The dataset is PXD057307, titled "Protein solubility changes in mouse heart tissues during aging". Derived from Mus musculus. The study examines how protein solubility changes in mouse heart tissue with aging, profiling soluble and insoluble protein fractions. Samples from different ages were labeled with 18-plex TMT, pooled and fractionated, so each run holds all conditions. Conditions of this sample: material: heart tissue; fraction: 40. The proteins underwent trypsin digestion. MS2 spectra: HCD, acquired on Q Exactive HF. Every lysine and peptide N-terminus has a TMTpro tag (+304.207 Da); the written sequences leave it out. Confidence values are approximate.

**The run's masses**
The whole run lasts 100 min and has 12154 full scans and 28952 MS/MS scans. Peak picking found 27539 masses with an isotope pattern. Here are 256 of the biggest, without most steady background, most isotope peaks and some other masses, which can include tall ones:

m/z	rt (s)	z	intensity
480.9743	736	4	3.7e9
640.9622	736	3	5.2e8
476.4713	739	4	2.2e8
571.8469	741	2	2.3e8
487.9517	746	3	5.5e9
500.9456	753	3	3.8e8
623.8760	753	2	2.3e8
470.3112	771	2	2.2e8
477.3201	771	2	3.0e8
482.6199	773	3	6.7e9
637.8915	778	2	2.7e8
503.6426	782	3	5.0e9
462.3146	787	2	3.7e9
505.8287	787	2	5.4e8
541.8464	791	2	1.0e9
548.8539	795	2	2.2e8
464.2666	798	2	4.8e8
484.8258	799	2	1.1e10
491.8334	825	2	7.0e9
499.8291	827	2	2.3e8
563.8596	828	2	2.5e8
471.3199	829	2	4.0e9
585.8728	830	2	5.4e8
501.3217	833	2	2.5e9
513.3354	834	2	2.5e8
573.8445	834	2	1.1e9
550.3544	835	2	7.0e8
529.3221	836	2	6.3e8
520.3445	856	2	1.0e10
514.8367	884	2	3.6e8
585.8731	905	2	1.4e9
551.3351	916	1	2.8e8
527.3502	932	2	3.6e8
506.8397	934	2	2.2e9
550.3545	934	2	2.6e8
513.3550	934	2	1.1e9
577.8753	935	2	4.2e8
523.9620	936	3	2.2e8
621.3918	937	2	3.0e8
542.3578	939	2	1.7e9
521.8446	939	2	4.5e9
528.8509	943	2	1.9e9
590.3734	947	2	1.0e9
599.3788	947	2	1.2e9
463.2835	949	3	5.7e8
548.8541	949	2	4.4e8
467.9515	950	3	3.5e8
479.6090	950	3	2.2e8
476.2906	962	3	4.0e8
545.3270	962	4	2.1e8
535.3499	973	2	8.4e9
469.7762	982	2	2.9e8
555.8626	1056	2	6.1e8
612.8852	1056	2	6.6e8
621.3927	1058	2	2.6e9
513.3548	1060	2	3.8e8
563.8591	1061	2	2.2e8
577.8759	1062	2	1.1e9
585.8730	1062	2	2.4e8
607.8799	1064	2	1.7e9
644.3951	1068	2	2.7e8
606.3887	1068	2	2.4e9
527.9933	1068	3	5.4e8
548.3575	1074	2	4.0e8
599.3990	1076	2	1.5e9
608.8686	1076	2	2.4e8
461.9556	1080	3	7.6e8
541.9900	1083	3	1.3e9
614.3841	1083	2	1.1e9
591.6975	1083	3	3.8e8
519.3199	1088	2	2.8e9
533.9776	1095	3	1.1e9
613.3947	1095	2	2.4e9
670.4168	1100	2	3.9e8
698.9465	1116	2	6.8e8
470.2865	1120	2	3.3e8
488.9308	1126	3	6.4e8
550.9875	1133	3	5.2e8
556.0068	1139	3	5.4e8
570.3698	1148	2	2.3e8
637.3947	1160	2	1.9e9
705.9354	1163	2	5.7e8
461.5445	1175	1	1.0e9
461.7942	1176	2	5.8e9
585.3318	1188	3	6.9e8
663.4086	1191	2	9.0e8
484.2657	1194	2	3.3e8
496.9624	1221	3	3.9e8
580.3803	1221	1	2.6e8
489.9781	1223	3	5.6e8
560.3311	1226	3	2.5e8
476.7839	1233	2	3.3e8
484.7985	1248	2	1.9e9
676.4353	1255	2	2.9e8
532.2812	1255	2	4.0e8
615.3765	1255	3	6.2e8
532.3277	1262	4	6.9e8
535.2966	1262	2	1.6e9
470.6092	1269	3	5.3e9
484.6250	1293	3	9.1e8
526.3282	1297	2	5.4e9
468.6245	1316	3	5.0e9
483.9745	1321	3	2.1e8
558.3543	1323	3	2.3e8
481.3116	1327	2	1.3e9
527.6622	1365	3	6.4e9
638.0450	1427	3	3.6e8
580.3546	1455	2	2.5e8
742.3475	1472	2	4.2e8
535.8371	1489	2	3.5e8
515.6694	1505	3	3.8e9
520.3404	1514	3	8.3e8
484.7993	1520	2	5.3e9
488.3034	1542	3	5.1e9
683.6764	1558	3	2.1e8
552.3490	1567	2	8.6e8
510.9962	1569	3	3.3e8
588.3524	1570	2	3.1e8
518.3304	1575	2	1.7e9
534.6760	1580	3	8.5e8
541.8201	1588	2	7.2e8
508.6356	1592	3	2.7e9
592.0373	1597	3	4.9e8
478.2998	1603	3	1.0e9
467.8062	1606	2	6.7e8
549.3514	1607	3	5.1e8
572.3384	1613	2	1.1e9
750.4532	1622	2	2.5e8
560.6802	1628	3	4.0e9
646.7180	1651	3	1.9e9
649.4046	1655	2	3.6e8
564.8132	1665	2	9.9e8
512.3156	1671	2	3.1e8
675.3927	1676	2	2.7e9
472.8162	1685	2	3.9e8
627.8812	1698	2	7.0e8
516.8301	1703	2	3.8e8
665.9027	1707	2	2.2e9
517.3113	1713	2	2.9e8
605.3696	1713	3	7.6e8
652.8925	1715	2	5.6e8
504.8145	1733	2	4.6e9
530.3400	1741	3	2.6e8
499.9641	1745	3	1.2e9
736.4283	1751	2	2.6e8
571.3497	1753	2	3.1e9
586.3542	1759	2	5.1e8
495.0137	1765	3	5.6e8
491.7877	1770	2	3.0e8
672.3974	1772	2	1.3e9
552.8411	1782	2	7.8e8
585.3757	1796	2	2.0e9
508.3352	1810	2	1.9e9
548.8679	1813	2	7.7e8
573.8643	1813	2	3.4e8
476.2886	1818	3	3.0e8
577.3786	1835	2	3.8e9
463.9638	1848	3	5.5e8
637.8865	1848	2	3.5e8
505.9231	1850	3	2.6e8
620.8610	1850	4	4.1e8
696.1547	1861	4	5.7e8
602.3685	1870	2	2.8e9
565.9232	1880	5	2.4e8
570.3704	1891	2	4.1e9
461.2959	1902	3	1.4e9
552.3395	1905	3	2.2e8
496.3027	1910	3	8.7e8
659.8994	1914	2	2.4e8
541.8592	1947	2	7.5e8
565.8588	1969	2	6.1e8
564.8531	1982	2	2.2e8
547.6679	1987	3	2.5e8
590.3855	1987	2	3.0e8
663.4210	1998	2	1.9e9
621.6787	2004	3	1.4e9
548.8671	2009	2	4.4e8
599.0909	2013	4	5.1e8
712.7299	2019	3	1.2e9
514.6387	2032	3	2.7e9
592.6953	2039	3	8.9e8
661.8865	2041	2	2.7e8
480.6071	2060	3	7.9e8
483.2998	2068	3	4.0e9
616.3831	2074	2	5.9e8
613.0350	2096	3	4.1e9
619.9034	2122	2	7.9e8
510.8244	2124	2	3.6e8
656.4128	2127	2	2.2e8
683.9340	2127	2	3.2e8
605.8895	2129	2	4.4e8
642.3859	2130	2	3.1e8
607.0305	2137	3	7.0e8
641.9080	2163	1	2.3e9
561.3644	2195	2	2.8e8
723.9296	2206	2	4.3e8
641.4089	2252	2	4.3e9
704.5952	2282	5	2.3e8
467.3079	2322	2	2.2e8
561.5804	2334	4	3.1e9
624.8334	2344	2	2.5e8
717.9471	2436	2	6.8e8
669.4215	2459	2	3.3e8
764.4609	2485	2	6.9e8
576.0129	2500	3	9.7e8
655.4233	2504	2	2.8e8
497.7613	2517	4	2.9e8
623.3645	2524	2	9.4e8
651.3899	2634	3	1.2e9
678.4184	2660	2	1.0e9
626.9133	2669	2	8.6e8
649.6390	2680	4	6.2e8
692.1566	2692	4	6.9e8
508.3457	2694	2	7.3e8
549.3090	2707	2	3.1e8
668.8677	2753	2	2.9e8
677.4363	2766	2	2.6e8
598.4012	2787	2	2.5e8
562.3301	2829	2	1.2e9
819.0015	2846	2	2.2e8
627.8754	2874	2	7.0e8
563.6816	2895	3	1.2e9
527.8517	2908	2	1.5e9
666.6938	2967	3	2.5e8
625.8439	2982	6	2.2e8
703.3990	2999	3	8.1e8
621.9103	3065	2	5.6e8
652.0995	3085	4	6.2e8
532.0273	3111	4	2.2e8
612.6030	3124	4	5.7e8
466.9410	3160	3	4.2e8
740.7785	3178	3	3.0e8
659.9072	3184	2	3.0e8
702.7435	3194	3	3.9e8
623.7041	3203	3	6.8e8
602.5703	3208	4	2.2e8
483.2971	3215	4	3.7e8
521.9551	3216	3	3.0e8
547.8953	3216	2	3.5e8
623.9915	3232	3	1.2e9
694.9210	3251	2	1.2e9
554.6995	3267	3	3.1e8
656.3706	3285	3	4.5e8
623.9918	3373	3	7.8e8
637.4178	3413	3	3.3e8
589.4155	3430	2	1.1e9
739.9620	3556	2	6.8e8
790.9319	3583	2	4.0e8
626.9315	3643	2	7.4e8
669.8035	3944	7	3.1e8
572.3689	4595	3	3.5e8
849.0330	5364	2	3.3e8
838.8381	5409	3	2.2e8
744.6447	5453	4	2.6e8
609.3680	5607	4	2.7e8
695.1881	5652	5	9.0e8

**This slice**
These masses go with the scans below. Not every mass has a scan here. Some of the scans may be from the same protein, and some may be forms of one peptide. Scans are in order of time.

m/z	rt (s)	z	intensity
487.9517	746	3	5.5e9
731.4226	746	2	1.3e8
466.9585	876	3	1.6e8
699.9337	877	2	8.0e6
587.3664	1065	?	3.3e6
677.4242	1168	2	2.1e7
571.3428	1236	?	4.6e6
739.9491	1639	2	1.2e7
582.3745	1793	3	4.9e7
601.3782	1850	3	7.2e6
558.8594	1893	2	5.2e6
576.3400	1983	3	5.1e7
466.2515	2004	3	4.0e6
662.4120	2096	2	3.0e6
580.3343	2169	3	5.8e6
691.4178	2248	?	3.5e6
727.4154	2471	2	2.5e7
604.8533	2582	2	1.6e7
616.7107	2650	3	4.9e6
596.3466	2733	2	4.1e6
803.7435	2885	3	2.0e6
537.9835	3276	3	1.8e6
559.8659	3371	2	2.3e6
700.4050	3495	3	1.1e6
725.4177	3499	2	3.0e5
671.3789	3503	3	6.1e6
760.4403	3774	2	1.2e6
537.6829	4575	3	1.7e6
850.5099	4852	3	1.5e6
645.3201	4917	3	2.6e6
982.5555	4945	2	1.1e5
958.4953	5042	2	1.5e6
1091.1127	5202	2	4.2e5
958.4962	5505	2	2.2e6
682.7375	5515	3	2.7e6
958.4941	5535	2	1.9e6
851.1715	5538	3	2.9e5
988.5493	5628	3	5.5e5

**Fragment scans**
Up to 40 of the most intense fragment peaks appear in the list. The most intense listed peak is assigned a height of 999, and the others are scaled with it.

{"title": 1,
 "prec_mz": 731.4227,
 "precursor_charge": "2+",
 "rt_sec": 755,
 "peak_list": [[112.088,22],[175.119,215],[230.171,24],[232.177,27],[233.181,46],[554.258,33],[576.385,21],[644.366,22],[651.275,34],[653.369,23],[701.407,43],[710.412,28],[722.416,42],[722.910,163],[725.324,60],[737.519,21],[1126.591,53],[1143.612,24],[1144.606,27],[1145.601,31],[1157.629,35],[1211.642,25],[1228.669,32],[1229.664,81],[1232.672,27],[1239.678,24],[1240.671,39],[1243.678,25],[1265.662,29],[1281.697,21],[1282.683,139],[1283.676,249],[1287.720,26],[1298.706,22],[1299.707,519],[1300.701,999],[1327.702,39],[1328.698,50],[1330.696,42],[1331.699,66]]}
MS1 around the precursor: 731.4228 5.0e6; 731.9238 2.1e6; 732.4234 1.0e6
Peak annotations: {"y1 +R": 175.119, "y4 +YSE": 554.258, "y6 +GN": 725.324, "b1 +K": 737.519, "b6": 1287.720, "b6++": 644.366, "y5-NH3": 651.275, "p-H2O++": 722.416, "p-NH3++": 722.910, "immonium R-NH3": 112.088}
Peptide call: KGNYSER, 95%

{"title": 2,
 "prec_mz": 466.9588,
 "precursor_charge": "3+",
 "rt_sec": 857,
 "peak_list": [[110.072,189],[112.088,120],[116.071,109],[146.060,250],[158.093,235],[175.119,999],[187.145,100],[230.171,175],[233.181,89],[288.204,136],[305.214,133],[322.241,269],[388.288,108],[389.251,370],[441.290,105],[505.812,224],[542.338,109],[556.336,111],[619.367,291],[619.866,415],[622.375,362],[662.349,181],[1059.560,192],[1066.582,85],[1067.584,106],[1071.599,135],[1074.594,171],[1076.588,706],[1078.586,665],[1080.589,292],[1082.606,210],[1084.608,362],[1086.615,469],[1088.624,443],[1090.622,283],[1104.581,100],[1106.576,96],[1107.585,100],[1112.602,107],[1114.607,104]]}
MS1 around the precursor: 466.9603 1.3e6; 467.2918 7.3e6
Peak annotations: {"y1 +R": 175.119, "y2 +L": 288.204, "y3 +T": 389.251, "y6 +GSE": 662.349, "b3++ +KGS": 441.290, "b4++ +E": 505.812, "b5++ +T": 556.336, "y1-NH3": 158.093, "immonium R-NH3": 112.088, "cleaved tag": 305.214}
Peptide call: KGSETLR, 98%

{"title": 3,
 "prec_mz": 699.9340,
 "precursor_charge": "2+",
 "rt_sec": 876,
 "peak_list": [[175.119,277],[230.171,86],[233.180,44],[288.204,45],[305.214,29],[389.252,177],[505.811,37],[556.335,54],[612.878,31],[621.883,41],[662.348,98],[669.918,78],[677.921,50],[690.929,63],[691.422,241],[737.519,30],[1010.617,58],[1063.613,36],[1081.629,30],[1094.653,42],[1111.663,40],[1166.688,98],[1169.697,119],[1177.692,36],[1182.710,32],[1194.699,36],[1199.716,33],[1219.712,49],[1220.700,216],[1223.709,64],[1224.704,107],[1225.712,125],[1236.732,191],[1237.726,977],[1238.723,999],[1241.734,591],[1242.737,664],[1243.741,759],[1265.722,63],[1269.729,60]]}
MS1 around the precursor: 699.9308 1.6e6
Same neutral mass as scan 2, at another charge and at about the same time. Shared peaks include scan 2's b4++, b5++, y1, y2, y3 and y6.
Peak annotations: {"y1 +R": 175.119, "y2 +L": 288.204, "y3 +T": 389.252, "y6 +GSE": 662.348, "b1 +K": 737.519, "b4 +GSE": 1010.617, "b4++": 505.811, "b5 +T": 1111.663, "b5++": 556.335, "b6++ +L": 612.878, "p-H2O++": 690.929, "p-NH3++": 691.422, "cleaved tag": 305.214}
Peptide call: KGSETLR, 98%

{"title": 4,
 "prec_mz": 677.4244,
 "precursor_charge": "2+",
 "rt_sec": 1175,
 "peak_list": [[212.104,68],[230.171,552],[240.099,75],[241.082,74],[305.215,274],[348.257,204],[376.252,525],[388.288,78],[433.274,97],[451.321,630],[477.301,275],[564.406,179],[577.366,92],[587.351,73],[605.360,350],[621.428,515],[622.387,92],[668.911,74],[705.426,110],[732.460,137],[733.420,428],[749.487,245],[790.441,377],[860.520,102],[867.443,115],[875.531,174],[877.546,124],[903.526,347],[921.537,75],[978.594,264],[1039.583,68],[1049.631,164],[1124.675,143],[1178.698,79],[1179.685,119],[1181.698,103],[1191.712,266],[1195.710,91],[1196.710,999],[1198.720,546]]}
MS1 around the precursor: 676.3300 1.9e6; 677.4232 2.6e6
Peak annotations: {"y1 +K": 451.321, "y2 +L": 564.406, "y3 +G": 621.428, "y4 +Q": 749.487, "y5 +Q": 877.546, "y6 +T": 978.594, "b1 +A": 376.252, "b2 +T": 477.301, "b3 +Q": 605.360, "b4 +Q": 733.420, "b5 +G": 790.441, "b6 +L": 903.526, "y4-NH3": 732.460, "y5-NH3": 860.520, "b3-H2O": 587.351, "a1": 348.257, "a3": 577.366, "a4": 705.426, "a6": 875.531, "p-NH3++": 668.911, "cleaved tag": 305.215}
Peptide call: ATQQGLK, 99%

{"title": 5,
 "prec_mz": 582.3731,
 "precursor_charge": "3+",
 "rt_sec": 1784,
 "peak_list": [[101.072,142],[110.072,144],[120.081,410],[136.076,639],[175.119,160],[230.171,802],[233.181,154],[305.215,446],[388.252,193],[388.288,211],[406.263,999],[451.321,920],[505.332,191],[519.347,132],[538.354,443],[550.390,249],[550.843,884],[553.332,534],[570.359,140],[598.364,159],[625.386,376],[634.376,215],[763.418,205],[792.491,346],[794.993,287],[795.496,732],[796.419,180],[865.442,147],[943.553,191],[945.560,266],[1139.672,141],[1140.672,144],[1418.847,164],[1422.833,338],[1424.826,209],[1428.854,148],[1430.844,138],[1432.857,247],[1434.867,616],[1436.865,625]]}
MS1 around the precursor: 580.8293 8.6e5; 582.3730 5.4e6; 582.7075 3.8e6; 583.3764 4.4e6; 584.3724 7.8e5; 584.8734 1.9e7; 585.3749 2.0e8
Peak annotations: {"y1 +K": 451.321, "y2 +V": 550.390, "b1 +T": 406.263, "b2 +V": 505.332, "b3 +E": 634.376, "b4 +E": 763.418, "b5++ +K": 598.364, "cleaved tag": 305.215}
Peptide call: TVEEKVK, 99%

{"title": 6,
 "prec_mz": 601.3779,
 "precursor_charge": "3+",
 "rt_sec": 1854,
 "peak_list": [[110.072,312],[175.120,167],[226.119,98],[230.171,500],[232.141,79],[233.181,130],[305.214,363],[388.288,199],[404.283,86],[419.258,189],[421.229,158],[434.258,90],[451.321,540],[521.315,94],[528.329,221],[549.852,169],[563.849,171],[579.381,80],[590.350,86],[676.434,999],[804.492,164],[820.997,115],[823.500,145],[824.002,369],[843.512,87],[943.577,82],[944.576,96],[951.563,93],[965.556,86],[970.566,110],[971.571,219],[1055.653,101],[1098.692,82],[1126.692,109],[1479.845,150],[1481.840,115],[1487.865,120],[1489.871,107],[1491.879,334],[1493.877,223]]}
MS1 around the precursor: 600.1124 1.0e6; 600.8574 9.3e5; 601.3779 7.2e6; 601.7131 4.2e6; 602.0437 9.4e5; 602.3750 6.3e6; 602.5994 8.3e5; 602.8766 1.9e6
Peak annotations: {"y1 +K": 451.321, "y2 +Q": 579.381, "y3 +P": 676.434, "y5 +GA": 804.492, "y6 +F": 951.563, "b1 +N": 419.258, "b4 +KFG": 1055.653, "b4++": 528.329, "b5 +A": 1126.692, "b5++": 563.849, "a5": 1098.692, "int. GAP": 226.119, "cleaved tag": 305.214}
Peptide call: NKFGAPQK, 99%

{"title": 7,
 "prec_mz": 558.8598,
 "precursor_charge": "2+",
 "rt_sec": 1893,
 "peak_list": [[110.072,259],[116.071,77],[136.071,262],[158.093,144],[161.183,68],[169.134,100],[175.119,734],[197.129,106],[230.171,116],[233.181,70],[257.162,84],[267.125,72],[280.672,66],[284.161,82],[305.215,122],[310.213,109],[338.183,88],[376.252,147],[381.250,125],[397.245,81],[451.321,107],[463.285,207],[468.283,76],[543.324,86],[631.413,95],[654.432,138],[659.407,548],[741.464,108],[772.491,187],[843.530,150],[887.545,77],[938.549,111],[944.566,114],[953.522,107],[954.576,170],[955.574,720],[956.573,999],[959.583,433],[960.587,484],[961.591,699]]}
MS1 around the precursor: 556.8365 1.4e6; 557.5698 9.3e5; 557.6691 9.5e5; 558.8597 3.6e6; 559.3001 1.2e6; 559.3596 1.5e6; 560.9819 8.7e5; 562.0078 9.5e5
Peak annotations: {"y1 +R": 175.119, "y6": 654.432, "y7 +S": 741.464, "b1 +A": 376.252, "b2 +S": 463.285, "b4 +PV": 659.407, "b5 +L": 772.491, "b6 +A": 843.530, "y1-NH3": 158.093, "y2-NH3": 257.162, "a4": 631.413, "int. SPV": 284.161, "int. PVL": 310.213, "int. PVLA": 381.250, "int. SPVL": 397.245, "cleaved tag": 305.215}
Peptide call: ASPVLAVR, 99%

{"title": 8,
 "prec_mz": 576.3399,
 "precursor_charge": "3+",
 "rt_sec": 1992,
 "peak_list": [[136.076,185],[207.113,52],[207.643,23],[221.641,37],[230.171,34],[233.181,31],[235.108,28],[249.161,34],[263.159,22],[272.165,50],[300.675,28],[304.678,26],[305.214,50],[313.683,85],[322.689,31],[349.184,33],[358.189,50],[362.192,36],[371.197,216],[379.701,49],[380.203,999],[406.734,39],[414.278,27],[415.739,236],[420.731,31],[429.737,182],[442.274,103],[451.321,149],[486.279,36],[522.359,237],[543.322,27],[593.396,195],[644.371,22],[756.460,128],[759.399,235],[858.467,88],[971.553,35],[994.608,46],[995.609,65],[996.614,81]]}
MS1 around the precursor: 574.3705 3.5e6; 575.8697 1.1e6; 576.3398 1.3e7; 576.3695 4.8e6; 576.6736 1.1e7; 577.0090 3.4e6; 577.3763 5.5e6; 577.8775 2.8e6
Peak annotations: {"y1 +K": 451.321, "y2 +A": 522.359, "y3 +A": 593.396, "y4 +Y": 756.460, "b1 +H": 442.274, "b1++": 221.641, "b2 +T": 543.322, "b2++": 272.165, "b3 +T": 644.371, "b3++": 322.689, "b4 +D": 759.399, "b4++": 380.203, "b5 +V": 858.467, "b5++": 429.737, "b6 +I": 971.553, "b6++": 486.279, "b2-H2O++": 263.159, "b3-H2O++": 313.683, "b4-H2O++": 371.197, "b5-H2O++": 420.731, "a1": 414.278, "int. YA-CO": 207.113, "int. YA": 235.108, "immonium Y": 136.076, "cleaved tag": 305.214}
Peptide call: HTTDVIYAAK, 99%

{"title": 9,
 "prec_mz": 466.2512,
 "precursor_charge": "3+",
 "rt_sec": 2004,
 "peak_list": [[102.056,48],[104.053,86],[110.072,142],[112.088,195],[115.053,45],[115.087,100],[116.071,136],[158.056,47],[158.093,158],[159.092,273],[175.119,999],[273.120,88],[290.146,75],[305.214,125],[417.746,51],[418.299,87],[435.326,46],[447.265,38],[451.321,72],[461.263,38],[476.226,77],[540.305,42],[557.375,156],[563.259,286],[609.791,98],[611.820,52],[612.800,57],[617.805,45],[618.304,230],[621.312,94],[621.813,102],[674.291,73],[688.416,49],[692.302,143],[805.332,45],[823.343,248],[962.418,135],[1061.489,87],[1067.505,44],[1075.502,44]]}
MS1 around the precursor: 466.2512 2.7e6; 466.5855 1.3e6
Peak annotations: {"y1 +R": 175.119, "y2 +D": 290.146, "y3 +W": 476.226, "y4 +S": 563.259, "y5 +E": 692.302, "y6 +M": 823.343, "b1 +L": 418.299, "b4++ +RME": 417.746, "b5++ +S": 461.263, "b7++ +WD": 611.820, "y1-NH3": 158.093, "y2-NH3": 273.120, "y5-H2O": 674.291, "y6-H2O": 805.332, "y7-NH3": 962.418, "b2-NH3": 557.375, "b3-NH3": 688.416, "immonium E": 102.056, "immonium M": 104.053, "immonium R-NH3": 112.088, "immonium W": 159.092, "cleaved tag": 305.214}
Peptide call: LRMESWDR, 99%

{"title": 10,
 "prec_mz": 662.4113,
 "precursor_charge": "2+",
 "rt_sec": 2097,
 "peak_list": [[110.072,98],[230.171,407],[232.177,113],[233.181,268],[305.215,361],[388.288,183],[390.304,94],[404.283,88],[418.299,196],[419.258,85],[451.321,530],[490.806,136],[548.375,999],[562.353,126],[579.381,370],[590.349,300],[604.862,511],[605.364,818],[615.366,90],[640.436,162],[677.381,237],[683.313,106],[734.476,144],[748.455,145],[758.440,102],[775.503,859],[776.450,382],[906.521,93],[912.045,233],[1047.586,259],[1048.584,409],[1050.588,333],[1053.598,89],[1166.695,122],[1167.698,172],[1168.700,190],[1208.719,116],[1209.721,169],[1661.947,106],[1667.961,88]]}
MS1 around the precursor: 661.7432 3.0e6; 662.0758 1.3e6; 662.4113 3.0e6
Peak annotations: {"y1 +K": 451.321, "y2 +P": 548.375, "y4 +SV": 734.476, "y6 +GD": 906.521, "b1 +L": 418.299, "b3 +GD": 590.349, "b4 +S": 677.381, "b5 +V": 776.450, "b5-H2O": 758.440, "a1": 390.304, "a3": 562.353, "a5": 748.455, "cleaved tag": 305.215}
Peptide call: LGDSVPK, 98%

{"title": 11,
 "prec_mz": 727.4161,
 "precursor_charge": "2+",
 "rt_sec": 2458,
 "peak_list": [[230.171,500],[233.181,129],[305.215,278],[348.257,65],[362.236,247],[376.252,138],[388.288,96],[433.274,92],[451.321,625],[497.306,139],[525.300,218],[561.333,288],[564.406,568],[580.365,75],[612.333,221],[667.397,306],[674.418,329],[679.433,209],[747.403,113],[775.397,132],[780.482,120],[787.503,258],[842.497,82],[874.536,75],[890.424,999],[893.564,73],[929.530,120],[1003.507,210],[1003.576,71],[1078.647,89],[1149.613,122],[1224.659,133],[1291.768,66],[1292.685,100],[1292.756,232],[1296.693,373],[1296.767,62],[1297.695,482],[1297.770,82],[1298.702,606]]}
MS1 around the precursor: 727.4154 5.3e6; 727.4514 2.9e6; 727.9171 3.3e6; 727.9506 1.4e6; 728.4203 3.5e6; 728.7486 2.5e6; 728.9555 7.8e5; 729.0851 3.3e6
Peak annotations: {"y1 +K": 451.321, "y2 +L": 564.406, "y3 +D": 679.433, "y4 +Y": 842.497, "y5 +S": 929.530, "b1 +G": 362.236, "b2 +Y": 525.300, "b3 +S": 612.333, "b4 +Y": 775.397, "b5 +D": 890.424, "b6 +L": 1003.507, "a2": 497.306, "a4": 747.403, "cleaved tag": 305.215}
Peptide call: GYSYDLK, 99%

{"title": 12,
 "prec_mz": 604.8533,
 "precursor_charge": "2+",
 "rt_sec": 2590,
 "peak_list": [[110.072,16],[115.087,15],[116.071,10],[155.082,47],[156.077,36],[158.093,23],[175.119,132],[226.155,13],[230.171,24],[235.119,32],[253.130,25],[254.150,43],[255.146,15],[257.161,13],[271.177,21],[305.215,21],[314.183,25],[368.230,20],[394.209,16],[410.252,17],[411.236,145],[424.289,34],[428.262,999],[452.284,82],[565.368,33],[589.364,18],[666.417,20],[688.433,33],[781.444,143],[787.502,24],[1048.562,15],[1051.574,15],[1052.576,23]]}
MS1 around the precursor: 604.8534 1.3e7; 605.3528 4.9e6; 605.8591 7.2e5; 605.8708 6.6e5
Peak annotations: {"y1 +R": 175.119, "y4 +PGV": 428.262, "b1 +F": 452.284, "b2 +I": 565.368, "b3 +T": 666.417, "b4 +D": 781.444, "y1-NH3": 158.093, "y2-NH3": 257.161, "y3-NH3": 314.183, "y4-H2O": 410.252, "y4-NH3": 411.236, "a1": 424.289, "int. PG": 155.082, "int. PGV": 254.150, "cleaved tag": 305.215}
Peptide call: FITDPGVR, 99%

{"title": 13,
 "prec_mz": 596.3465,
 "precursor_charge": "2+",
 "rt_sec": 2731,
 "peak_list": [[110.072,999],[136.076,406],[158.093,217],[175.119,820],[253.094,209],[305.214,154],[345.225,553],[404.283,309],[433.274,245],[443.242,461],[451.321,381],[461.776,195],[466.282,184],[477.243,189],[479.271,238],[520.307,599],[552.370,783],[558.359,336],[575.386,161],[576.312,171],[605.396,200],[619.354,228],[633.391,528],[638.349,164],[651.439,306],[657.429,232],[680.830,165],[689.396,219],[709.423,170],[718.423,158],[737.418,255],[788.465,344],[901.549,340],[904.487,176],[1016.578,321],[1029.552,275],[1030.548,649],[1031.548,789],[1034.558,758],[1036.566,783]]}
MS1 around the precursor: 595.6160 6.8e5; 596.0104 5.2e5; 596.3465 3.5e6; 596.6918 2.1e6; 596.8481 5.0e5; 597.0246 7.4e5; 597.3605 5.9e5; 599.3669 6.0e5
Peak annotations: {"y1 +R": 175.119, "y3 +GL": 345.225, "b1 +Q": 433.274, "b2 +W": 619.354, "b3 +V": 718.423, "b5 +EG": 904.487, "y1-NH3": 158.093, "cleaved tag": 305.214}
Peptide call: QWVEGLR, 99%

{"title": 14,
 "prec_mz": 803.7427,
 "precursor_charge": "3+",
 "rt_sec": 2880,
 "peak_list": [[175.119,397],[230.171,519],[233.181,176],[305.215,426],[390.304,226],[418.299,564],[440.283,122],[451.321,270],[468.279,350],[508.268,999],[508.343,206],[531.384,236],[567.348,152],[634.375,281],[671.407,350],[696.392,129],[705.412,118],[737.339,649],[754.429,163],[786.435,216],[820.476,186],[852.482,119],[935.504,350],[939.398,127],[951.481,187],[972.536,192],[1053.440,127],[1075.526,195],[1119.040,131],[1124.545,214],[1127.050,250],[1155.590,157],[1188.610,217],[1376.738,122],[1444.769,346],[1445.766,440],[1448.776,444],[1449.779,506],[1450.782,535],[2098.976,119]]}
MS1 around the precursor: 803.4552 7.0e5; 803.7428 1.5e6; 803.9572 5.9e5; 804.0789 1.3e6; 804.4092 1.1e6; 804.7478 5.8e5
Peak annotations: {"y1 +R": 175.119, "y3 +WF": 508.268, "y5 +ND": 737.339, "y7 +SD": 939.398, "y8 +N": 1053.440, "b1 +Y": 468.279, "b2 +V": 567.348, "b3 +E": 696.392, "b11++": 951.481, "a1": 440.283, "cleaved tag": 305.215}
Peptide call: YVENNKNSDNDWFR, 99%
Probable second peptide in the scan: ILSSDDYGK [z=2] - y1 451.321, y2 508.343, b2 531.384, y3 671.407, y4 786.435, b5 820.476, b6 935.504, y7 1075.526, b8 1155.590, y8 1188.610

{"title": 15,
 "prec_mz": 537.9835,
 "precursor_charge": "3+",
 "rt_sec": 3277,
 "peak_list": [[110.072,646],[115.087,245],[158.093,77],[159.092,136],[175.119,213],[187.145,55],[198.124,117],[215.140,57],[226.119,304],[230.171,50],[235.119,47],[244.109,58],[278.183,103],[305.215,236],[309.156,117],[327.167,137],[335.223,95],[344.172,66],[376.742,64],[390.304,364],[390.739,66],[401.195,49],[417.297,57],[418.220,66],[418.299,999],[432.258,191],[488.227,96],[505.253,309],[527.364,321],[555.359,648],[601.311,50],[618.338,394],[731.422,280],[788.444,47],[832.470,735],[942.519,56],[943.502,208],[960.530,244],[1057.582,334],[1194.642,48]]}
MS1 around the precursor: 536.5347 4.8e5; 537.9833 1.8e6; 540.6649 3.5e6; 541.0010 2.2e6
Peak annotations: {"y1 +R": 175.119, "y3 +GW": 418.220, "y4 +S": 505.253, "y5 +I": 618.338, "y6 +I": 731.422, "y7 +T": 832.470, "y8 +Q": 960.530, "y9 +P": 1057.582, "y10 +H": 1194.642, "b1 +I": 418.299, "b2 +H": 555.359, "b2++": 278.183, "b4++ +PQ": 390.739, "y1-NH3": 158.093, "y2-NH3": 344.172, "y3-NH3": 401.195, "y4-NH3": 488.227, "y5-NH3": 601.311, "y8-H2O": 942.519, "y8-NH3": 943.502, "b5-H2O++": 432.258, "a1": 390.304, "a2": 527.364, "int. TI-CO": 187.145, "int. PQ-CO": 198.124, "int. TI": 215.140, "int. PQ": 226.119, "int. HP": 235.119, "int. GW": 244.109, "int. PQT-H2O": 309.156, "int. PQT": 327.167, "immonium H": 110.072, "immonium W": 159.092, "cleaved tag": 305.215}
Peptide call: IHPQTIISGWR, 99%

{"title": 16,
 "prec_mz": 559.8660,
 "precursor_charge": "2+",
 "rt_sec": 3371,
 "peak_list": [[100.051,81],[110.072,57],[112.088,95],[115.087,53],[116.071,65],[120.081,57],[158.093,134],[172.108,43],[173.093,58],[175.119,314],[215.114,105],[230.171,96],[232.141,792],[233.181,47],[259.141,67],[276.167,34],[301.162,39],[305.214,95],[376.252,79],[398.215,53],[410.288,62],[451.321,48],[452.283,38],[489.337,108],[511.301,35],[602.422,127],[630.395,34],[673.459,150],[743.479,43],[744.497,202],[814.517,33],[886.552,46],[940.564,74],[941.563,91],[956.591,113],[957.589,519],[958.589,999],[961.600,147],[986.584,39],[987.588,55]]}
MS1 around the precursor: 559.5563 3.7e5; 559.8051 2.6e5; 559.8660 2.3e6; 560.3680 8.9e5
Peak annotations: {"y1 +R": 175.119, "y2 +T": 276.167, "y6": 630.395, "y7 +L": 743.479, "b1 +A": 376.252, "b2 +L": 489.337, "b3 +L": 602.422, "b4 +A": 673.459, "b5 +A": 744.497, "y1-NH3": 158.093, "y2-NH3": 259.141, "immonium R-NH3": 112.088, "cleaved tag": 305.214}
Peptide call: ALLAAVTR, 99%

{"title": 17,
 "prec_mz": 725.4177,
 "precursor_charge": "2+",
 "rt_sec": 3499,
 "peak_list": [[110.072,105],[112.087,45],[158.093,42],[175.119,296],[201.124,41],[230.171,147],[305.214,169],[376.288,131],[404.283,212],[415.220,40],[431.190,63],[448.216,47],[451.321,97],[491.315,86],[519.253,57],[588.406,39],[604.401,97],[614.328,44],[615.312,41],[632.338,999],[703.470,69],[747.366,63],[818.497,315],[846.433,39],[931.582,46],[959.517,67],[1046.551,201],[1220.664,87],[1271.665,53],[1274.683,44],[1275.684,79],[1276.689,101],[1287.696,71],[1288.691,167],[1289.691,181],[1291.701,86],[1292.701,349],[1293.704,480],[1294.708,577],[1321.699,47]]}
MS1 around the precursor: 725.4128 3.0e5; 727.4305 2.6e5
Peak annotations: {"y1 +R": 175.119, "y4 +GSE": 448.216, "y5 +A": 519.253, "y6 +L": 632.338, "y7 +D": 747.366, "y8 +V": 846.433, "y9 +L": 959.517, "y10 +S": 1046.551, "b1 +V": 404.283, "b2 +S": 491.315, "b3 +L": 604.401, "b4 +V": 703.470, "b5 +D": 818.497, "b6 +L": 931.582, "y1-NH3": 158.093, "y4-NH3": 431.190, "y6-H2O": 614.328, "y6-NH3": 615.312, "a1": 376.288, "int. SL": 201.124, "int. SLVD": 415.220, "immonium R-NH3": 112.087, "cleaved tag": 305.214}
Peptide call: VSLVDLAGSER, 99%

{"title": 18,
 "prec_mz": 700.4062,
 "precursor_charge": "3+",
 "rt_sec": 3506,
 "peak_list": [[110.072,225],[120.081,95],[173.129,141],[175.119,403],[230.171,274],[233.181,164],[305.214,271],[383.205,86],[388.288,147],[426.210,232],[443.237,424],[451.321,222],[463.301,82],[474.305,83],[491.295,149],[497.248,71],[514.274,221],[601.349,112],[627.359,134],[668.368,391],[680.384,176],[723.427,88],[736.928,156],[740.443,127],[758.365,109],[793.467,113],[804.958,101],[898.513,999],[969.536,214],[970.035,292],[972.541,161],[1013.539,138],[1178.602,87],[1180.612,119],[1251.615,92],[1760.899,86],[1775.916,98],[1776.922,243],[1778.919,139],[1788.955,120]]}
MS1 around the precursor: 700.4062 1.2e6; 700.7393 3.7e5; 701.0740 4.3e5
Peak annotations: {"y1 +R": 175.119, "y4 +PGN": 443.237, "y5 +A": 514.274, "y6 +L": 627.359, "y7 +L": 740.443, "y9 +GT": 898.513, "y10 +D": 1013.539, "y11++ +K": 723.427, "y12++ +Y": 804.958, "b1 +W": 491.295, "b4++ +YKD": 601.349, "b6++ +GT": 680.384, "b7++ +L": 736.928, "b8++ +L": 793.467, "y4-NH3": 426.210, "y5-NH3": 497.248, "a1": 463.301, "cleaved tag": 305.214}
Peptide call: WYKDGTLLAPGNR, 99%

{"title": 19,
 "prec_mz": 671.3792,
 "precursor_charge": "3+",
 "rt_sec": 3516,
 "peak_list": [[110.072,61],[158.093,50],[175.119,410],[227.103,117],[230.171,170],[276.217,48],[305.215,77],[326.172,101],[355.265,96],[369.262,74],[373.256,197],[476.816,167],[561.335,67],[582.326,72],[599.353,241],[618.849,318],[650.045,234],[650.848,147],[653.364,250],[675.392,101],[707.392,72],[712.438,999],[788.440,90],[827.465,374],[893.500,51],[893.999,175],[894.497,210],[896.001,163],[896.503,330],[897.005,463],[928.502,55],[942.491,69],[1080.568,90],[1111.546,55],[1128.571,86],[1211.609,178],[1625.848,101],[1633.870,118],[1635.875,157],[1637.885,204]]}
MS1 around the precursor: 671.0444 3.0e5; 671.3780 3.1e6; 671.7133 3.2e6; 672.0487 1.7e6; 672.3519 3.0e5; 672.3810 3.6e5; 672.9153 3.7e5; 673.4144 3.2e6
Peak annotations: {"y1 +R": 175.119, "y3 +VV": 373.256, "y5 +PE": 599.353, "y6 +L": 712.438, "y7 +D": 827.465, "y8 +D": 942.491, "y9 +W": 1128.571, "b1++ +K": 369.262, "b5++": 650.848, "b6++ +L": 707.392, "y1-NH3": 158.093, "y5-NH3": 582.326, "y9-NH3": 1111.546, "y10-CH4SO": 1211.609, "p-CH4SO+++": 650.045, "int. PE": 227.103, "int. DLP": 326.172, "cleaved tag": 305.215}
Peptide call: KM(ox)WDDLPEVVR, 99%

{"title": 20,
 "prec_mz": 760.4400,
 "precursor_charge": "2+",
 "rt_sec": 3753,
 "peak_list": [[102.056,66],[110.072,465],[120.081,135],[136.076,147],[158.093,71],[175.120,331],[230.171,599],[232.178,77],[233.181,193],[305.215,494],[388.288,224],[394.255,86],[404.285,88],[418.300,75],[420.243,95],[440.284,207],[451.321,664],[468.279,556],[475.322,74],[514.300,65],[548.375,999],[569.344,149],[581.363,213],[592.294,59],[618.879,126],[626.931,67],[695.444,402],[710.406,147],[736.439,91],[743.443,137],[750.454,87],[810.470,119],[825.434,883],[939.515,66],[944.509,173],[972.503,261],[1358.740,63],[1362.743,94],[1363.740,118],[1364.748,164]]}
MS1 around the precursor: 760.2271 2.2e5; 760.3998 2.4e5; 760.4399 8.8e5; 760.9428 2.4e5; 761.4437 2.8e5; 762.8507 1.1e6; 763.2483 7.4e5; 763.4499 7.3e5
Peak annotations: {"y1 +K": 451.321, "y2 +P": 548.375, "y3 +F": 695.444, "y4 +D": 810.470, "y5 +E": 939.515, "b1 +Y": 468.279, "b2 +L": 581.363, "b3 +E": 710.406, "b4 +D": 825.434, "b5 +F": 972.503, "a1": 440.284, "a5": 944.509, "immonium E": 102.056, "immonium F": 120.081, "immonium Y": 136.076, "cleaved tag": 305.215}
Peptide call: YLEDFPK, 99%

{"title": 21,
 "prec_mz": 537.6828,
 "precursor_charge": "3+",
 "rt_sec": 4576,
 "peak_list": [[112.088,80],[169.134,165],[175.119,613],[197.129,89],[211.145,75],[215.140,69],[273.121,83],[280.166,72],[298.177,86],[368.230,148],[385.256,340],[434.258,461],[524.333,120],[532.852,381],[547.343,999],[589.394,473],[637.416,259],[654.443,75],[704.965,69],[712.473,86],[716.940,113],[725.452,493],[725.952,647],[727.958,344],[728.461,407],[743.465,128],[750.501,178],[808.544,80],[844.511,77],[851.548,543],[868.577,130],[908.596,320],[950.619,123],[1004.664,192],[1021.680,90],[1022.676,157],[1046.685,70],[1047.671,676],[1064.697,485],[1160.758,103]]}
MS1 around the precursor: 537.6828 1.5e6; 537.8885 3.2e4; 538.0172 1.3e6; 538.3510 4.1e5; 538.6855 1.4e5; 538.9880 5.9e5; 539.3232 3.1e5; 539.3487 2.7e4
Peak annotations: {"y1 +R": 175.119, "y3 +PL": 385.256, "y5 +LR": 654.443, "y7 +TL": 868.577, "y9 +PV": 1064.697, "y9++": 532.852, "y10++ +L": 589.394, "b1 +E": 434.258, "b2 +L": 547.343, "b4 +PV": 743.465, "b5 +T": 844.511, "y3-NH3": 368.230, "y4-NH3": 524.333, "y5-NH3": 637.416, "y6-NH3": 750.501, "y7-NH3": 851.548, "y8-NH3": 950.619, "y9-H2O": 1046.685, "y9-NH3": 1047.671, "y10-NH3": 1160.758, "b4-H2O": 725.452, "int. PV-CO": 169.134, "int. PV": 197.129, "int. LP": 211.145, "int. TL": 215.140, "int. PVT-H2O": 280.166, "int. PVT": 298.177, "immonium R-NH3": 112.088}
Peptide call: ELPVTLLRPLR, 99%

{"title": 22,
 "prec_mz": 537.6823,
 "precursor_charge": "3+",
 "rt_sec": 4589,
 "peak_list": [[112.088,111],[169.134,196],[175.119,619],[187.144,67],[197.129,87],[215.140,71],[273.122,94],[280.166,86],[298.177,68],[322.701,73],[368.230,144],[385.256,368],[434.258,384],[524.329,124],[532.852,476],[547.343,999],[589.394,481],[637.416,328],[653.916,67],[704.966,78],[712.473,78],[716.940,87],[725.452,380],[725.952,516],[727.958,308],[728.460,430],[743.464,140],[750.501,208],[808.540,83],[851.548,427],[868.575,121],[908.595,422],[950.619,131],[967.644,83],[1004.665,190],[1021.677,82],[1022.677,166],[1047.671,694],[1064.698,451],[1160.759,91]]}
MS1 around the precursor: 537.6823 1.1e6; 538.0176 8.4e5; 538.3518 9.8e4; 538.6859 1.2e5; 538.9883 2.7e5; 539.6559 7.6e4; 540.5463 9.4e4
The same precursor as scan 21 and at about the same time. The peaks in common include that scan's b2, b4, y1, y3, y7, y9, y9++ and y10++.
Peak annotations: {"y1 +R": 175.119, "y3 +PL": 385.256, "y7": 868.575, "y8 +V": 967.644, "y9 +P": 1064.698, "y9++": 532.852, "y10++ +L": 589.394, "b1 +E": 434.258, "b2 +L": 547.343, "b4 +PV": 743.464, "y3-NH3": 368.230, "y4-NH3": 524.329, "y5-NH3": 637.416, "y6-NH3": 750.501, "y7-NH3": 851.548, "y8-NH3": 950.619, "y9-NH3": 1047.671, "y10-NH3": 1160.759, "b4-H2O": 725.452, "int. PV-CO": 169.134, "int. TL-CO": 187.144, "int. PV": 197.129, "int. TL": 215.140, "int. PVT-H2O": 280.166, "int. PVT": 298.177, "immonium R-NH3": 112.088}
Peptide call: ELPVTLLRPLR, 99%

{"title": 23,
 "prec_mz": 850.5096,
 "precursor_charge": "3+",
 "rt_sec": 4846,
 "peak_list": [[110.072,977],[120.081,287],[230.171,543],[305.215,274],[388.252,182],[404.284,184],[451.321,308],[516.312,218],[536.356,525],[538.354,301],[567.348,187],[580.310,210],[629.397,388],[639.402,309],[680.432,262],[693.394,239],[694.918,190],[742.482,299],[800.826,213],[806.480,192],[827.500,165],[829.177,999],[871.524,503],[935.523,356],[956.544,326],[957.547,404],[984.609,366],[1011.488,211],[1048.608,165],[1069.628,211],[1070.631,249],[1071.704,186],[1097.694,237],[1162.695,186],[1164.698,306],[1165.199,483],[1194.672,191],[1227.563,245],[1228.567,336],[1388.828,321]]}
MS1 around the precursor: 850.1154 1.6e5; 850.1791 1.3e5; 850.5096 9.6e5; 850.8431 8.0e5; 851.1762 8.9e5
Peak annotations: {"y1 +K": 451.321, "y2 +S": 538.354, "y3 +T": 639.402, "y4 +K": 1071.704, "y4++": 536.356, "y7 +TTD": 1388.828, "y7++": 694.918, "b2 +M(ox)Q": 580.310, "b3 +L": 693.394, "b4 +L": 806.480, "b5 +E": 935.523, "b6 +I": 1048.608, "b2-CH4SO": 516.312, "b3-CH4SO": 629.397, "b4-CH4SO": 742.482, "b5-CH4SO": 871.524, "b6-CH4SO": 984.609, "b7-CH4SO": 1097.694, "p-CH4SO+++": 829.177, "cleaved tag": 305.215}
Peptide call: M(ox)QLLEIITTDKTSK, 99%

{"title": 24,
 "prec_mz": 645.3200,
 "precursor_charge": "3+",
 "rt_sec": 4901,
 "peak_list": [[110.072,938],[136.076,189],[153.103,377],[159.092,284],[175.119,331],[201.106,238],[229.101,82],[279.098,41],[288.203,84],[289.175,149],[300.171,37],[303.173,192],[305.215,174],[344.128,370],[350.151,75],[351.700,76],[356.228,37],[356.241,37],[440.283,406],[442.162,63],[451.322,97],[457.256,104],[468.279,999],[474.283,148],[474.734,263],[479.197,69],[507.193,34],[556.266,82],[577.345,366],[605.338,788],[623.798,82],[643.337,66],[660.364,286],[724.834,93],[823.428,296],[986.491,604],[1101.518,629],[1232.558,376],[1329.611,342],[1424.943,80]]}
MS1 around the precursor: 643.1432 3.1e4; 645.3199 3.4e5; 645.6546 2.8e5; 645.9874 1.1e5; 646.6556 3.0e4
Peak annotations: {"y1 +R": 175.119, "y2 +L": 288.203, "y3 +W": 474.283, "y4 +W": 660.364, "y5 +Y": 823.428, "y6 +Y": 986.491, "y7 +D": 1101.518, "y8 +M": 1232.558, "y9 +P": 1329.611, "b1 +Y": 468.279, "b2 +H": 605.338, "b2++": 303.173, "b3++ +P": 351.700, "b5++ +MD": 474.734, "b6++ +Y": 556.266, "y3-NH3": 457.256, "y4-NH3": 643.337, "y10-H2O++": 724.834, "a1": 440.283, "a2": 577.345, "int. PM-CO": 201.106, "int. PM": 229.101, "int. DY": 279.098, "int. WL": 300.171, "int. PMD": 344.128, "int. YW": 350.151, "int. DYY": 442.162, "int. PMDY": 507.193, "immonium H": 110.072, "immonium Y": 136.076, "immonium W": 159.092, "cleaved tag": 305.215}
Peptide call: YHPMDYYWWLR, 99%

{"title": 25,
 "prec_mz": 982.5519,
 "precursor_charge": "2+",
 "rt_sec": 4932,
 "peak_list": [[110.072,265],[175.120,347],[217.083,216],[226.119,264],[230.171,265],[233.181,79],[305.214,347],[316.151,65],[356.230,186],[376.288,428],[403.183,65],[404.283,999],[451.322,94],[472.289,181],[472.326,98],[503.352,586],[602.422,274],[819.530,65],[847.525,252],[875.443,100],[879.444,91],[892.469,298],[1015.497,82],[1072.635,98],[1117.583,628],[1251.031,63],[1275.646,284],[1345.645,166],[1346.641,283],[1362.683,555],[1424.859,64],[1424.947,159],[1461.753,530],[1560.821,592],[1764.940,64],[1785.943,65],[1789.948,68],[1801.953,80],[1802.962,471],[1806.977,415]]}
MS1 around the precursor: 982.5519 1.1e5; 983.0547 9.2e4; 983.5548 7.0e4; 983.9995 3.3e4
Peak annotations: {"y1 +R": 175.120, "y7": 892.469, "y9 +PQ": 1117.583, "y11 +GT": 1275.646, "y12 +S": 1362.683, "y13 +V": 1461.753, "y14 +V": 1560.821, "b1 +V": 404.283, "b2 +V": 503.352, "b3 +V": 602.422, "b6 +SGT": 847.525, "b8 +PQ": 1072.635, "y7-NH3": 875.443, "y12-NH3": 1345.645, "a1": 376.288, "a6": 819.530, "int. PQ": 226.119, "cleaved tag": 305.214}
Peptide call: VVVSGTPQPSLSWFR, 99%

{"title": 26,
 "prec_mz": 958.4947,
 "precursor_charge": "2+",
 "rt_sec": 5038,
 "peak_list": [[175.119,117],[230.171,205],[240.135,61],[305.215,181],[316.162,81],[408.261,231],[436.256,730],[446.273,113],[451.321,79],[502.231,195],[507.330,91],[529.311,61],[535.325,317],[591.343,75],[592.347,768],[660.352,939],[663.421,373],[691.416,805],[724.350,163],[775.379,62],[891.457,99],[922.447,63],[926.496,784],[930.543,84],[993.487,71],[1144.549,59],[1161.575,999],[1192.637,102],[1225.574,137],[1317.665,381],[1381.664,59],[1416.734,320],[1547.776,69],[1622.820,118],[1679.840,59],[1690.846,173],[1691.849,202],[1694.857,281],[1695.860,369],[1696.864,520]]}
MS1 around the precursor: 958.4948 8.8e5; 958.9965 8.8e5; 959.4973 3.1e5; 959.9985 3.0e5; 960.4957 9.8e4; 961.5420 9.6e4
Peak annotations: {"y1 +R": 175.119, "y4 +LTG": 446.273, "y6 +M(ox)M": 724.350, "y11": 1225.574, "y13 +GV": 1381.664, "b1 +M": 436.256, "b2 +V": 535.325, "b3 +G": 592.347, "b4 +V": 691.416, "b7 +PAA": 930.543, "b9 +FD": 1192.637, "y3-NH3": 316.162, "y6-CH4SO": 660.352, "y7-CH4SO": 775.379, "y8-CH4SO": 922.447, "y9-CH4SO": 993.487, "y11-CH4SO": 1161.575, "y13-CH4SO": 1317.665, "y14-CH4SO": 1416.734, "a1": 408.261, "a2": 507.330, "a4": 663.421, "p-CH4SO++": 926.496, "int. PAA": 240.135, "int. PAAFD": 502.231, "cleaved tag": 305.215}
Peptide call: MVGVPAAFDM(ox)MLTGR, 55%; alternatively MVGVPAAFDMM(ox)LTGR, 40%

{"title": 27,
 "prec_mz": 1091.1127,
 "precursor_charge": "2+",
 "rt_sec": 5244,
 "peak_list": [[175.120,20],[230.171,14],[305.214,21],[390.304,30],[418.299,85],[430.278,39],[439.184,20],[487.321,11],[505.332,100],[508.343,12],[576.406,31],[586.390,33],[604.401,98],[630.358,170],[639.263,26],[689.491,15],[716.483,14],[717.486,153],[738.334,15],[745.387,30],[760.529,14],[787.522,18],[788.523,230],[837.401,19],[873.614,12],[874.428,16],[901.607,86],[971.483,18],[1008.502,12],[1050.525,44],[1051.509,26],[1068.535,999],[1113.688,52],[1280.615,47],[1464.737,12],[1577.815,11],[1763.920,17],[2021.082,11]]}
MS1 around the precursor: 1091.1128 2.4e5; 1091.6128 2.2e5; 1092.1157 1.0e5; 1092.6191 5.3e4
Peak annotations: {"y1 +R": 175.120, "y4 +VVG": 430.278, "y6 +AE": 630.358, "y7 +D": 745.387, "y8 +E": 874.428, "y9 +P": 971.483, "y10 +P": 1068.535, "y12 +PD": 1280.615, "y14 +AL": 1464.737, "y15 +L": 1577.815, "y17 +SV": 1763.920, "b1 +L": 418.299, "b2 +S": 505.332, "b3 +V": 604.401, "b4 +L": 717.486, "b5 +A": 788.523, "b6 +L": 901.607, "b8 +PD": 1113.688, "y10-H2O": 1050.525, "y10-NH3": 1051.509, "b2-H2O": 487.321, "b3-H2O": 586.390, "a1": 390.304, "a3": 576.406, "a4": 689.491, "a5": 760.529, "a6": 873.614, "int. DPPE": 439.184, "int. PPEDAE": 639.263, "cleaved tag": 305.214}
Peptide call: LSVLALPDPPEDAEVVGR, 99%

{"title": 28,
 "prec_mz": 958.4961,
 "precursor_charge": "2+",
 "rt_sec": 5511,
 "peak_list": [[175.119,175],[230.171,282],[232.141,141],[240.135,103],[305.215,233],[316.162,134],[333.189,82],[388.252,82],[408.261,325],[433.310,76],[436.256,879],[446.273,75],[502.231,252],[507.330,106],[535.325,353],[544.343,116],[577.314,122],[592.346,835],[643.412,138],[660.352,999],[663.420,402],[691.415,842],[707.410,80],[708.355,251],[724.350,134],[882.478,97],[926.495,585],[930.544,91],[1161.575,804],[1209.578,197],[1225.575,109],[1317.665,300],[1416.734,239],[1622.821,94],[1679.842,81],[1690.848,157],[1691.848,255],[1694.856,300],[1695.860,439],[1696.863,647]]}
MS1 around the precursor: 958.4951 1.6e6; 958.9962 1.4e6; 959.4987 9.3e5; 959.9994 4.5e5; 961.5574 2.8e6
Peak annotations: {"y1 +R": 175.119, "y2 +G": 232.141, "y3 +T": 333.189, "y4 +L": 446.273, "y5 +M": 577.314, "y6 +M(ox)": 724.350, "y11": 1225.575, "b1 +M": 436.256, "b2 +V": 535.325, "b3 +G": 592.346, "b4 +V": 691.415, "b7 +PAA": 930.544, "y3-NH3": 316.162, "y6-CH4SO": 660.352, "y11-CH4SO": 1161.575, "y13-CH4SO": 1317.665, "y14-CH4SO": 1416.734, "a1": 408.261, "a2": 507.330, "a4": 663.420, "p-CH4SO++": 926.495, "int. PAA": 240.135, "int. PAAFD": 502.231, "cleaved tag": 305.215}
Peptide call: MVGVPAAFDM(ox)MLTGR, 95%

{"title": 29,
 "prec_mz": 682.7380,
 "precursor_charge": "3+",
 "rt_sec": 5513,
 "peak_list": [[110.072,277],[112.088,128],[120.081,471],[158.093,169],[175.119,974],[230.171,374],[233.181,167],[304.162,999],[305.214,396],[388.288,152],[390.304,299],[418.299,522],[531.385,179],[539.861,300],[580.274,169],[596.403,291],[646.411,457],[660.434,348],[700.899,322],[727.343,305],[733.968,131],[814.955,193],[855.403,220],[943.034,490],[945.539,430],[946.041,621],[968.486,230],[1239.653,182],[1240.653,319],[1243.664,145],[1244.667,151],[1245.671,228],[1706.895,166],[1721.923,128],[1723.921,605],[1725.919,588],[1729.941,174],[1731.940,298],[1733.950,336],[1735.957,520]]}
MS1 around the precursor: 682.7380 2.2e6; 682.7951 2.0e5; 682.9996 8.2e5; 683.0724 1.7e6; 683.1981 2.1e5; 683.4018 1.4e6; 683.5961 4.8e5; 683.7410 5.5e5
Peak annotations: {"y1 +R": 175.119, "y2 +E": 304.162, "y4 +FE": 580.274, "y5 +F": 727.343, "y6 +Q": 855.403, "y7 +L": 968.486, "y8++ +K": 700.899, "y10++ +LD": 814.955, "b1 +I": 418.299, "b2 +L": 531.385, "b3 +D": 646.411, "b4++ +K": 539.861, "b5++ +L": 596.403, "b6++ +Q": 660.434, "b7++ +F": 733.968, "y1-NH3": 158.093, "a1": 390.304, "immonium R-NH3": 112.088, "immonium F": 120.081, "cleaved tag": 305.214}
Peptide call: ILDKLQFFEER, 99%

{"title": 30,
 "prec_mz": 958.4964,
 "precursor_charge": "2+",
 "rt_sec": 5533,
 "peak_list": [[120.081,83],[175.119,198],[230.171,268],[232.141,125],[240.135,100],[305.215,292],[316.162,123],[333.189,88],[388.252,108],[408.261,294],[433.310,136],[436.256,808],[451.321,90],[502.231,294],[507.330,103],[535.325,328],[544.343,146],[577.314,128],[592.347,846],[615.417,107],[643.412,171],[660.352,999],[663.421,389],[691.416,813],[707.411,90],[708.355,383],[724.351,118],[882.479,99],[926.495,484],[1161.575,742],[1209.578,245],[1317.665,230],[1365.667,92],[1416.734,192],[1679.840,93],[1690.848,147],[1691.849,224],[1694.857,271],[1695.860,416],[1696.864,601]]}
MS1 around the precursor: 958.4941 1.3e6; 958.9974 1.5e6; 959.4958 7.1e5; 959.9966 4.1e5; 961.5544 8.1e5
The same precursor as scan 28 and at about the same time. Recurring here: scan 28's b2, b3, b4, y1, y2, y3, y5 and y6.
Peak annotations: {"y1 +R": 175.119, "y2 +G": 232.141, "y3 +T": 333.189, "y5 +ML": 577.314, "y6 +M(ox)": 724.351, "b1 +M": 436.256, "b2 +V": 535.325, "b3 +G": 592.347, "b4 +V": 691.416, "y3-NH3": 316.162, "y6-CH4SO": 660.352, "y11-CH4SO": 1161.575, "y13-CH4SO": 1317.665, "y14-CH4SO": 1416.734, "a1": 408.261, "a2": 507.330, "a4": 663.421, "p-CH4SO++": 926.495, "int. PAA": 240.135, "int. PAAFD": 502.231, "immonium F": 120.081, "cleaved tag": 305.215}
Peptide call: MVGVPAAFDM(ox)MLTGR, 95%

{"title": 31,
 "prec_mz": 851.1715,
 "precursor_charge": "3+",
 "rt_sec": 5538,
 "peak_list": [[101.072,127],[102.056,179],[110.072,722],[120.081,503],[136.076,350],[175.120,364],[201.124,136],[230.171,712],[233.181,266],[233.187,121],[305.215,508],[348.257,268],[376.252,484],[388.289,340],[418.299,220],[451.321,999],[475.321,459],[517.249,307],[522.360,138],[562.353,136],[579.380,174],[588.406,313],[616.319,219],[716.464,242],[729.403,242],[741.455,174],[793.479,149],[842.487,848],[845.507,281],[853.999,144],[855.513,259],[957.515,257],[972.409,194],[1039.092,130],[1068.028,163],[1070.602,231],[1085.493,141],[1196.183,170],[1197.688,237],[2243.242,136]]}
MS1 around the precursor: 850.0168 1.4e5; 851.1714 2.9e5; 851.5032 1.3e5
Peak annotations: {"y1 +R": 175.120, "y5": 517.249, "y6 +V": 616.319, "y7 +L": 729.403, "y8 +I": 842.487, "y9 +D": 957.515, "y10 +I": 1070.602, "y13++ +FGK": 853.999, "y16++ +LQE": 1039.092, "b1 +A": 376.252, "b2 +V": 475.321, "b3 +L": 588.406, "b4 +Q": 716.464, "b5 +E": 845.507, "b8++ +FGK": 741.455, "b10++ +ID": 855.513, "a1": 348.257, "immonium Q": 101.072, "immonium E": 102.056, "immonium F": 120.081, "cleaved tag": 305.215}
Peptide call: AVLQEFGKIDILVNNGGR, 99%

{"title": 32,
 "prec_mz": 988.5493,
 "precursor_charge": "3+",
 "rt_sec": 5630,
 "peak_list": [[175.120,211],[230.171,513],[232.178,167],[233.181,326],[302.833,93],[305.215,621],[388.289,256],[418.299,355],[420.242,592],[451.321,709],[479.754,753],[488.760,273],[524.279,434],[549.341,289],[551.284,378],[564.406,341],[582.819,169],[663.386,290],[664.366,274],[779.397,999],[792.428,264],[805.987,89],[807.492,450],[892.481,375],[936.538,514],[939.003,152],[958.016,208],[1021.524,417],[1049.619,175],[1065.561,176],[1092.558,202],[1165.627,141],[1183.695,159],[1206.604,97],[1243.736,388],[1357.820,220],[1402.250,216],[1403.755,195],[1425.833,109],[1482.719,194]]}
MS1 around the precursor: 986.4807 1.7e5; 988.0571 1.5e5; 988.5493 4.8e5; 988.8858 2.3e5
Peak annotations: {"y1 +K": 451.321, "y2 +L": 564.406, "y4 +NE": 807.492, "y5 +E": 936.538, "y6 +I": 1049.619, "y8++ +EK": 805.987, "b1 +D": 420.242, "b2 +M": 551.284, "b3 +I": 664.366, "b4 +D": 779.397, "b5 +L": 892.481, "b6 +E": 1021.524, "b7 +A": 1092.558, "b8 +N": 1206.604, "b10 +FE": 1482.719, "b11++ +K": 958.016, "cleaved tag": 305.215}
Peptide call: DMIDLEANFEKIENELK, 99%

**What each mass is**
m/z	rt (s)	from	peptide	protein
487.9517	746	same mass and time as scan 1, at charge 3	KGNYSER	H2ac4 (or a close relative)
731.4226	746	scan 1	KGNYSER	H2ac4 (or a close relative)
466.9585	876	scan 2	KGSETLR	Obscn
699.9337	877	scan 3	KGSETLR	Obscn
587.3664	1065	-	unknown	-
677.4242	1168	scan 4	ATQQGLK	Fasn
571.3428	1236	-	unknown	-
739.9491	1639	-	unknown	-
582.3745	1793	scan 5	TVEEKVK	Hadha
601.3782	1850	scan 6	NKFGAPQK	Hadha
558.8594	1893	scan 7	ASPVLAVR	Speg
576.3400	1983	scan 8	HTTDVIYAAK	Ctnna3
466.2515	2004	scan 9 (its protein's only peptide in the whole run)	LRMESWDR	Ndufb9 (rests on one peptide)
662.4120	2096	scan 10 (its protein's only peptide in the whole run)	LGDSVPK	Kif1b (rests on one peptide)
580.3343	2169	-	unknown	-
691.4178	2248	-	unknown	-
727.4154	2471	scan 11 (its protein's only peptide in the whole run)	GYSYDLK	Psmb5 (rests on one peptide)
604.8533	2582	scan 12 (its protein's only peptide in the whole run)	FITDPGVR	Hspa12b (rests on one peptide)
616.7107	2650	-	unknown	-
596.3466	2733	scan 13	QWVEGLR	Plcb4
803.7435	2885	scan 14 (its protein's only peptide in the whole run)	YVENNKNSDNDWFR	Ufc1 (rests on one peptide)
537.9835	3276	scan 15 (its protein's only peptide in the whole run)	IHPQTIISGWR	Cct2 (rests on one peptide)
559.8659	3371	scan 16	ALLAAVTR	Ctnna3
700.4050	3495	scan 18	WYKDGTLLAPGNR	Obscn
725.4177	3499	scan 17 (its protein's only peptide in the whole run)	VSLVDLAGSER	Kif13a (rests on one peptide)
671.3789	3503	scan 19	KM(ox)WDDLPEVVR	Bdh1
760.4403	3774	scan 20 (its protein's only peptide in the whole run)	YLEDFPK	Mrps31 (rests on one peptide)
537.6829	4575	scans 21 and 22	ELPVTLLRPLR	Obscn
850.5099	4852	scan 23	M(ox)QLLEIITTDKTSK	Hadha
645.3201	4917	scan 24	YHPMDYYWWLR	Bdh1
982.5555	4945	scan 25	VVVSGTPQPSLSWFR	Speg
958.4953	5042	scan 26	MVGVPAAFDM(ox)MLTGR (site uncertain)	Hadha
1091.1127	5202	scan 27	LSVLALPDPPEDAEVVGR	Obscn
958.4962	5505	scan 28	MVGVPAAFDM(ox)MLTGR	Hadha
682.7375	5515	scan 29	ILDKLQFFEER	Speg
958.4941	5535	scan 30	MVGVPAAFDM(ox)MLTGR	Hadha
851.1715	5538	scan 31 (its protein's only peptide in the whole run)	AVLQEFGKIDILVNNGGR	Dhrs7 (rests on one peptide)
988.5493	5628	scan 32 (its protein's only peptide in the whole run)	DMIDLEANFEKIENELK	Atp6v0a1 (rests on one peptide)

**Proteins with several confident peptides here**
- Scans 2, 3, 18, 21, 22 and 27: 4 peptides of Obscurin (Obscn, A2AAJ9). These scans cover residues 2719-2729, 4076-4082, 5463-5480 and 7090-7102 of its 8886 residues.
- Scans 5, 6, 23, 26, 28 and 30: 4 peptides of Trifunctional enzyme subunit alpha, mitochondrial (Hadha, Q8BMS1). These scans cover residues 191-205, 285-291, 352-359 and 506-519 of its 763 residues.
- Scans 7, 25 and 29: 3 peptides of Striated muscle-specific serine/threonine-protein kinase (Speg, Q62407). These scans cover residues 66-80, 404-414 and 2450-2457 of its 3262 residues.
- Scans 8 and 16: 2 peptides of Catenin alpha-3 (Ctnna3, Q65CL1). These scans cover residues 127-134 and 727-736 of its 895 residues.
- Scans 19 and 24: 2 peptides of D-beta-hydroxybutyrate dehydrogenase, mitochondrial (Bdh1, Q80XN0). These scans cover residues 259-269 and 315-325 of its 343 residues.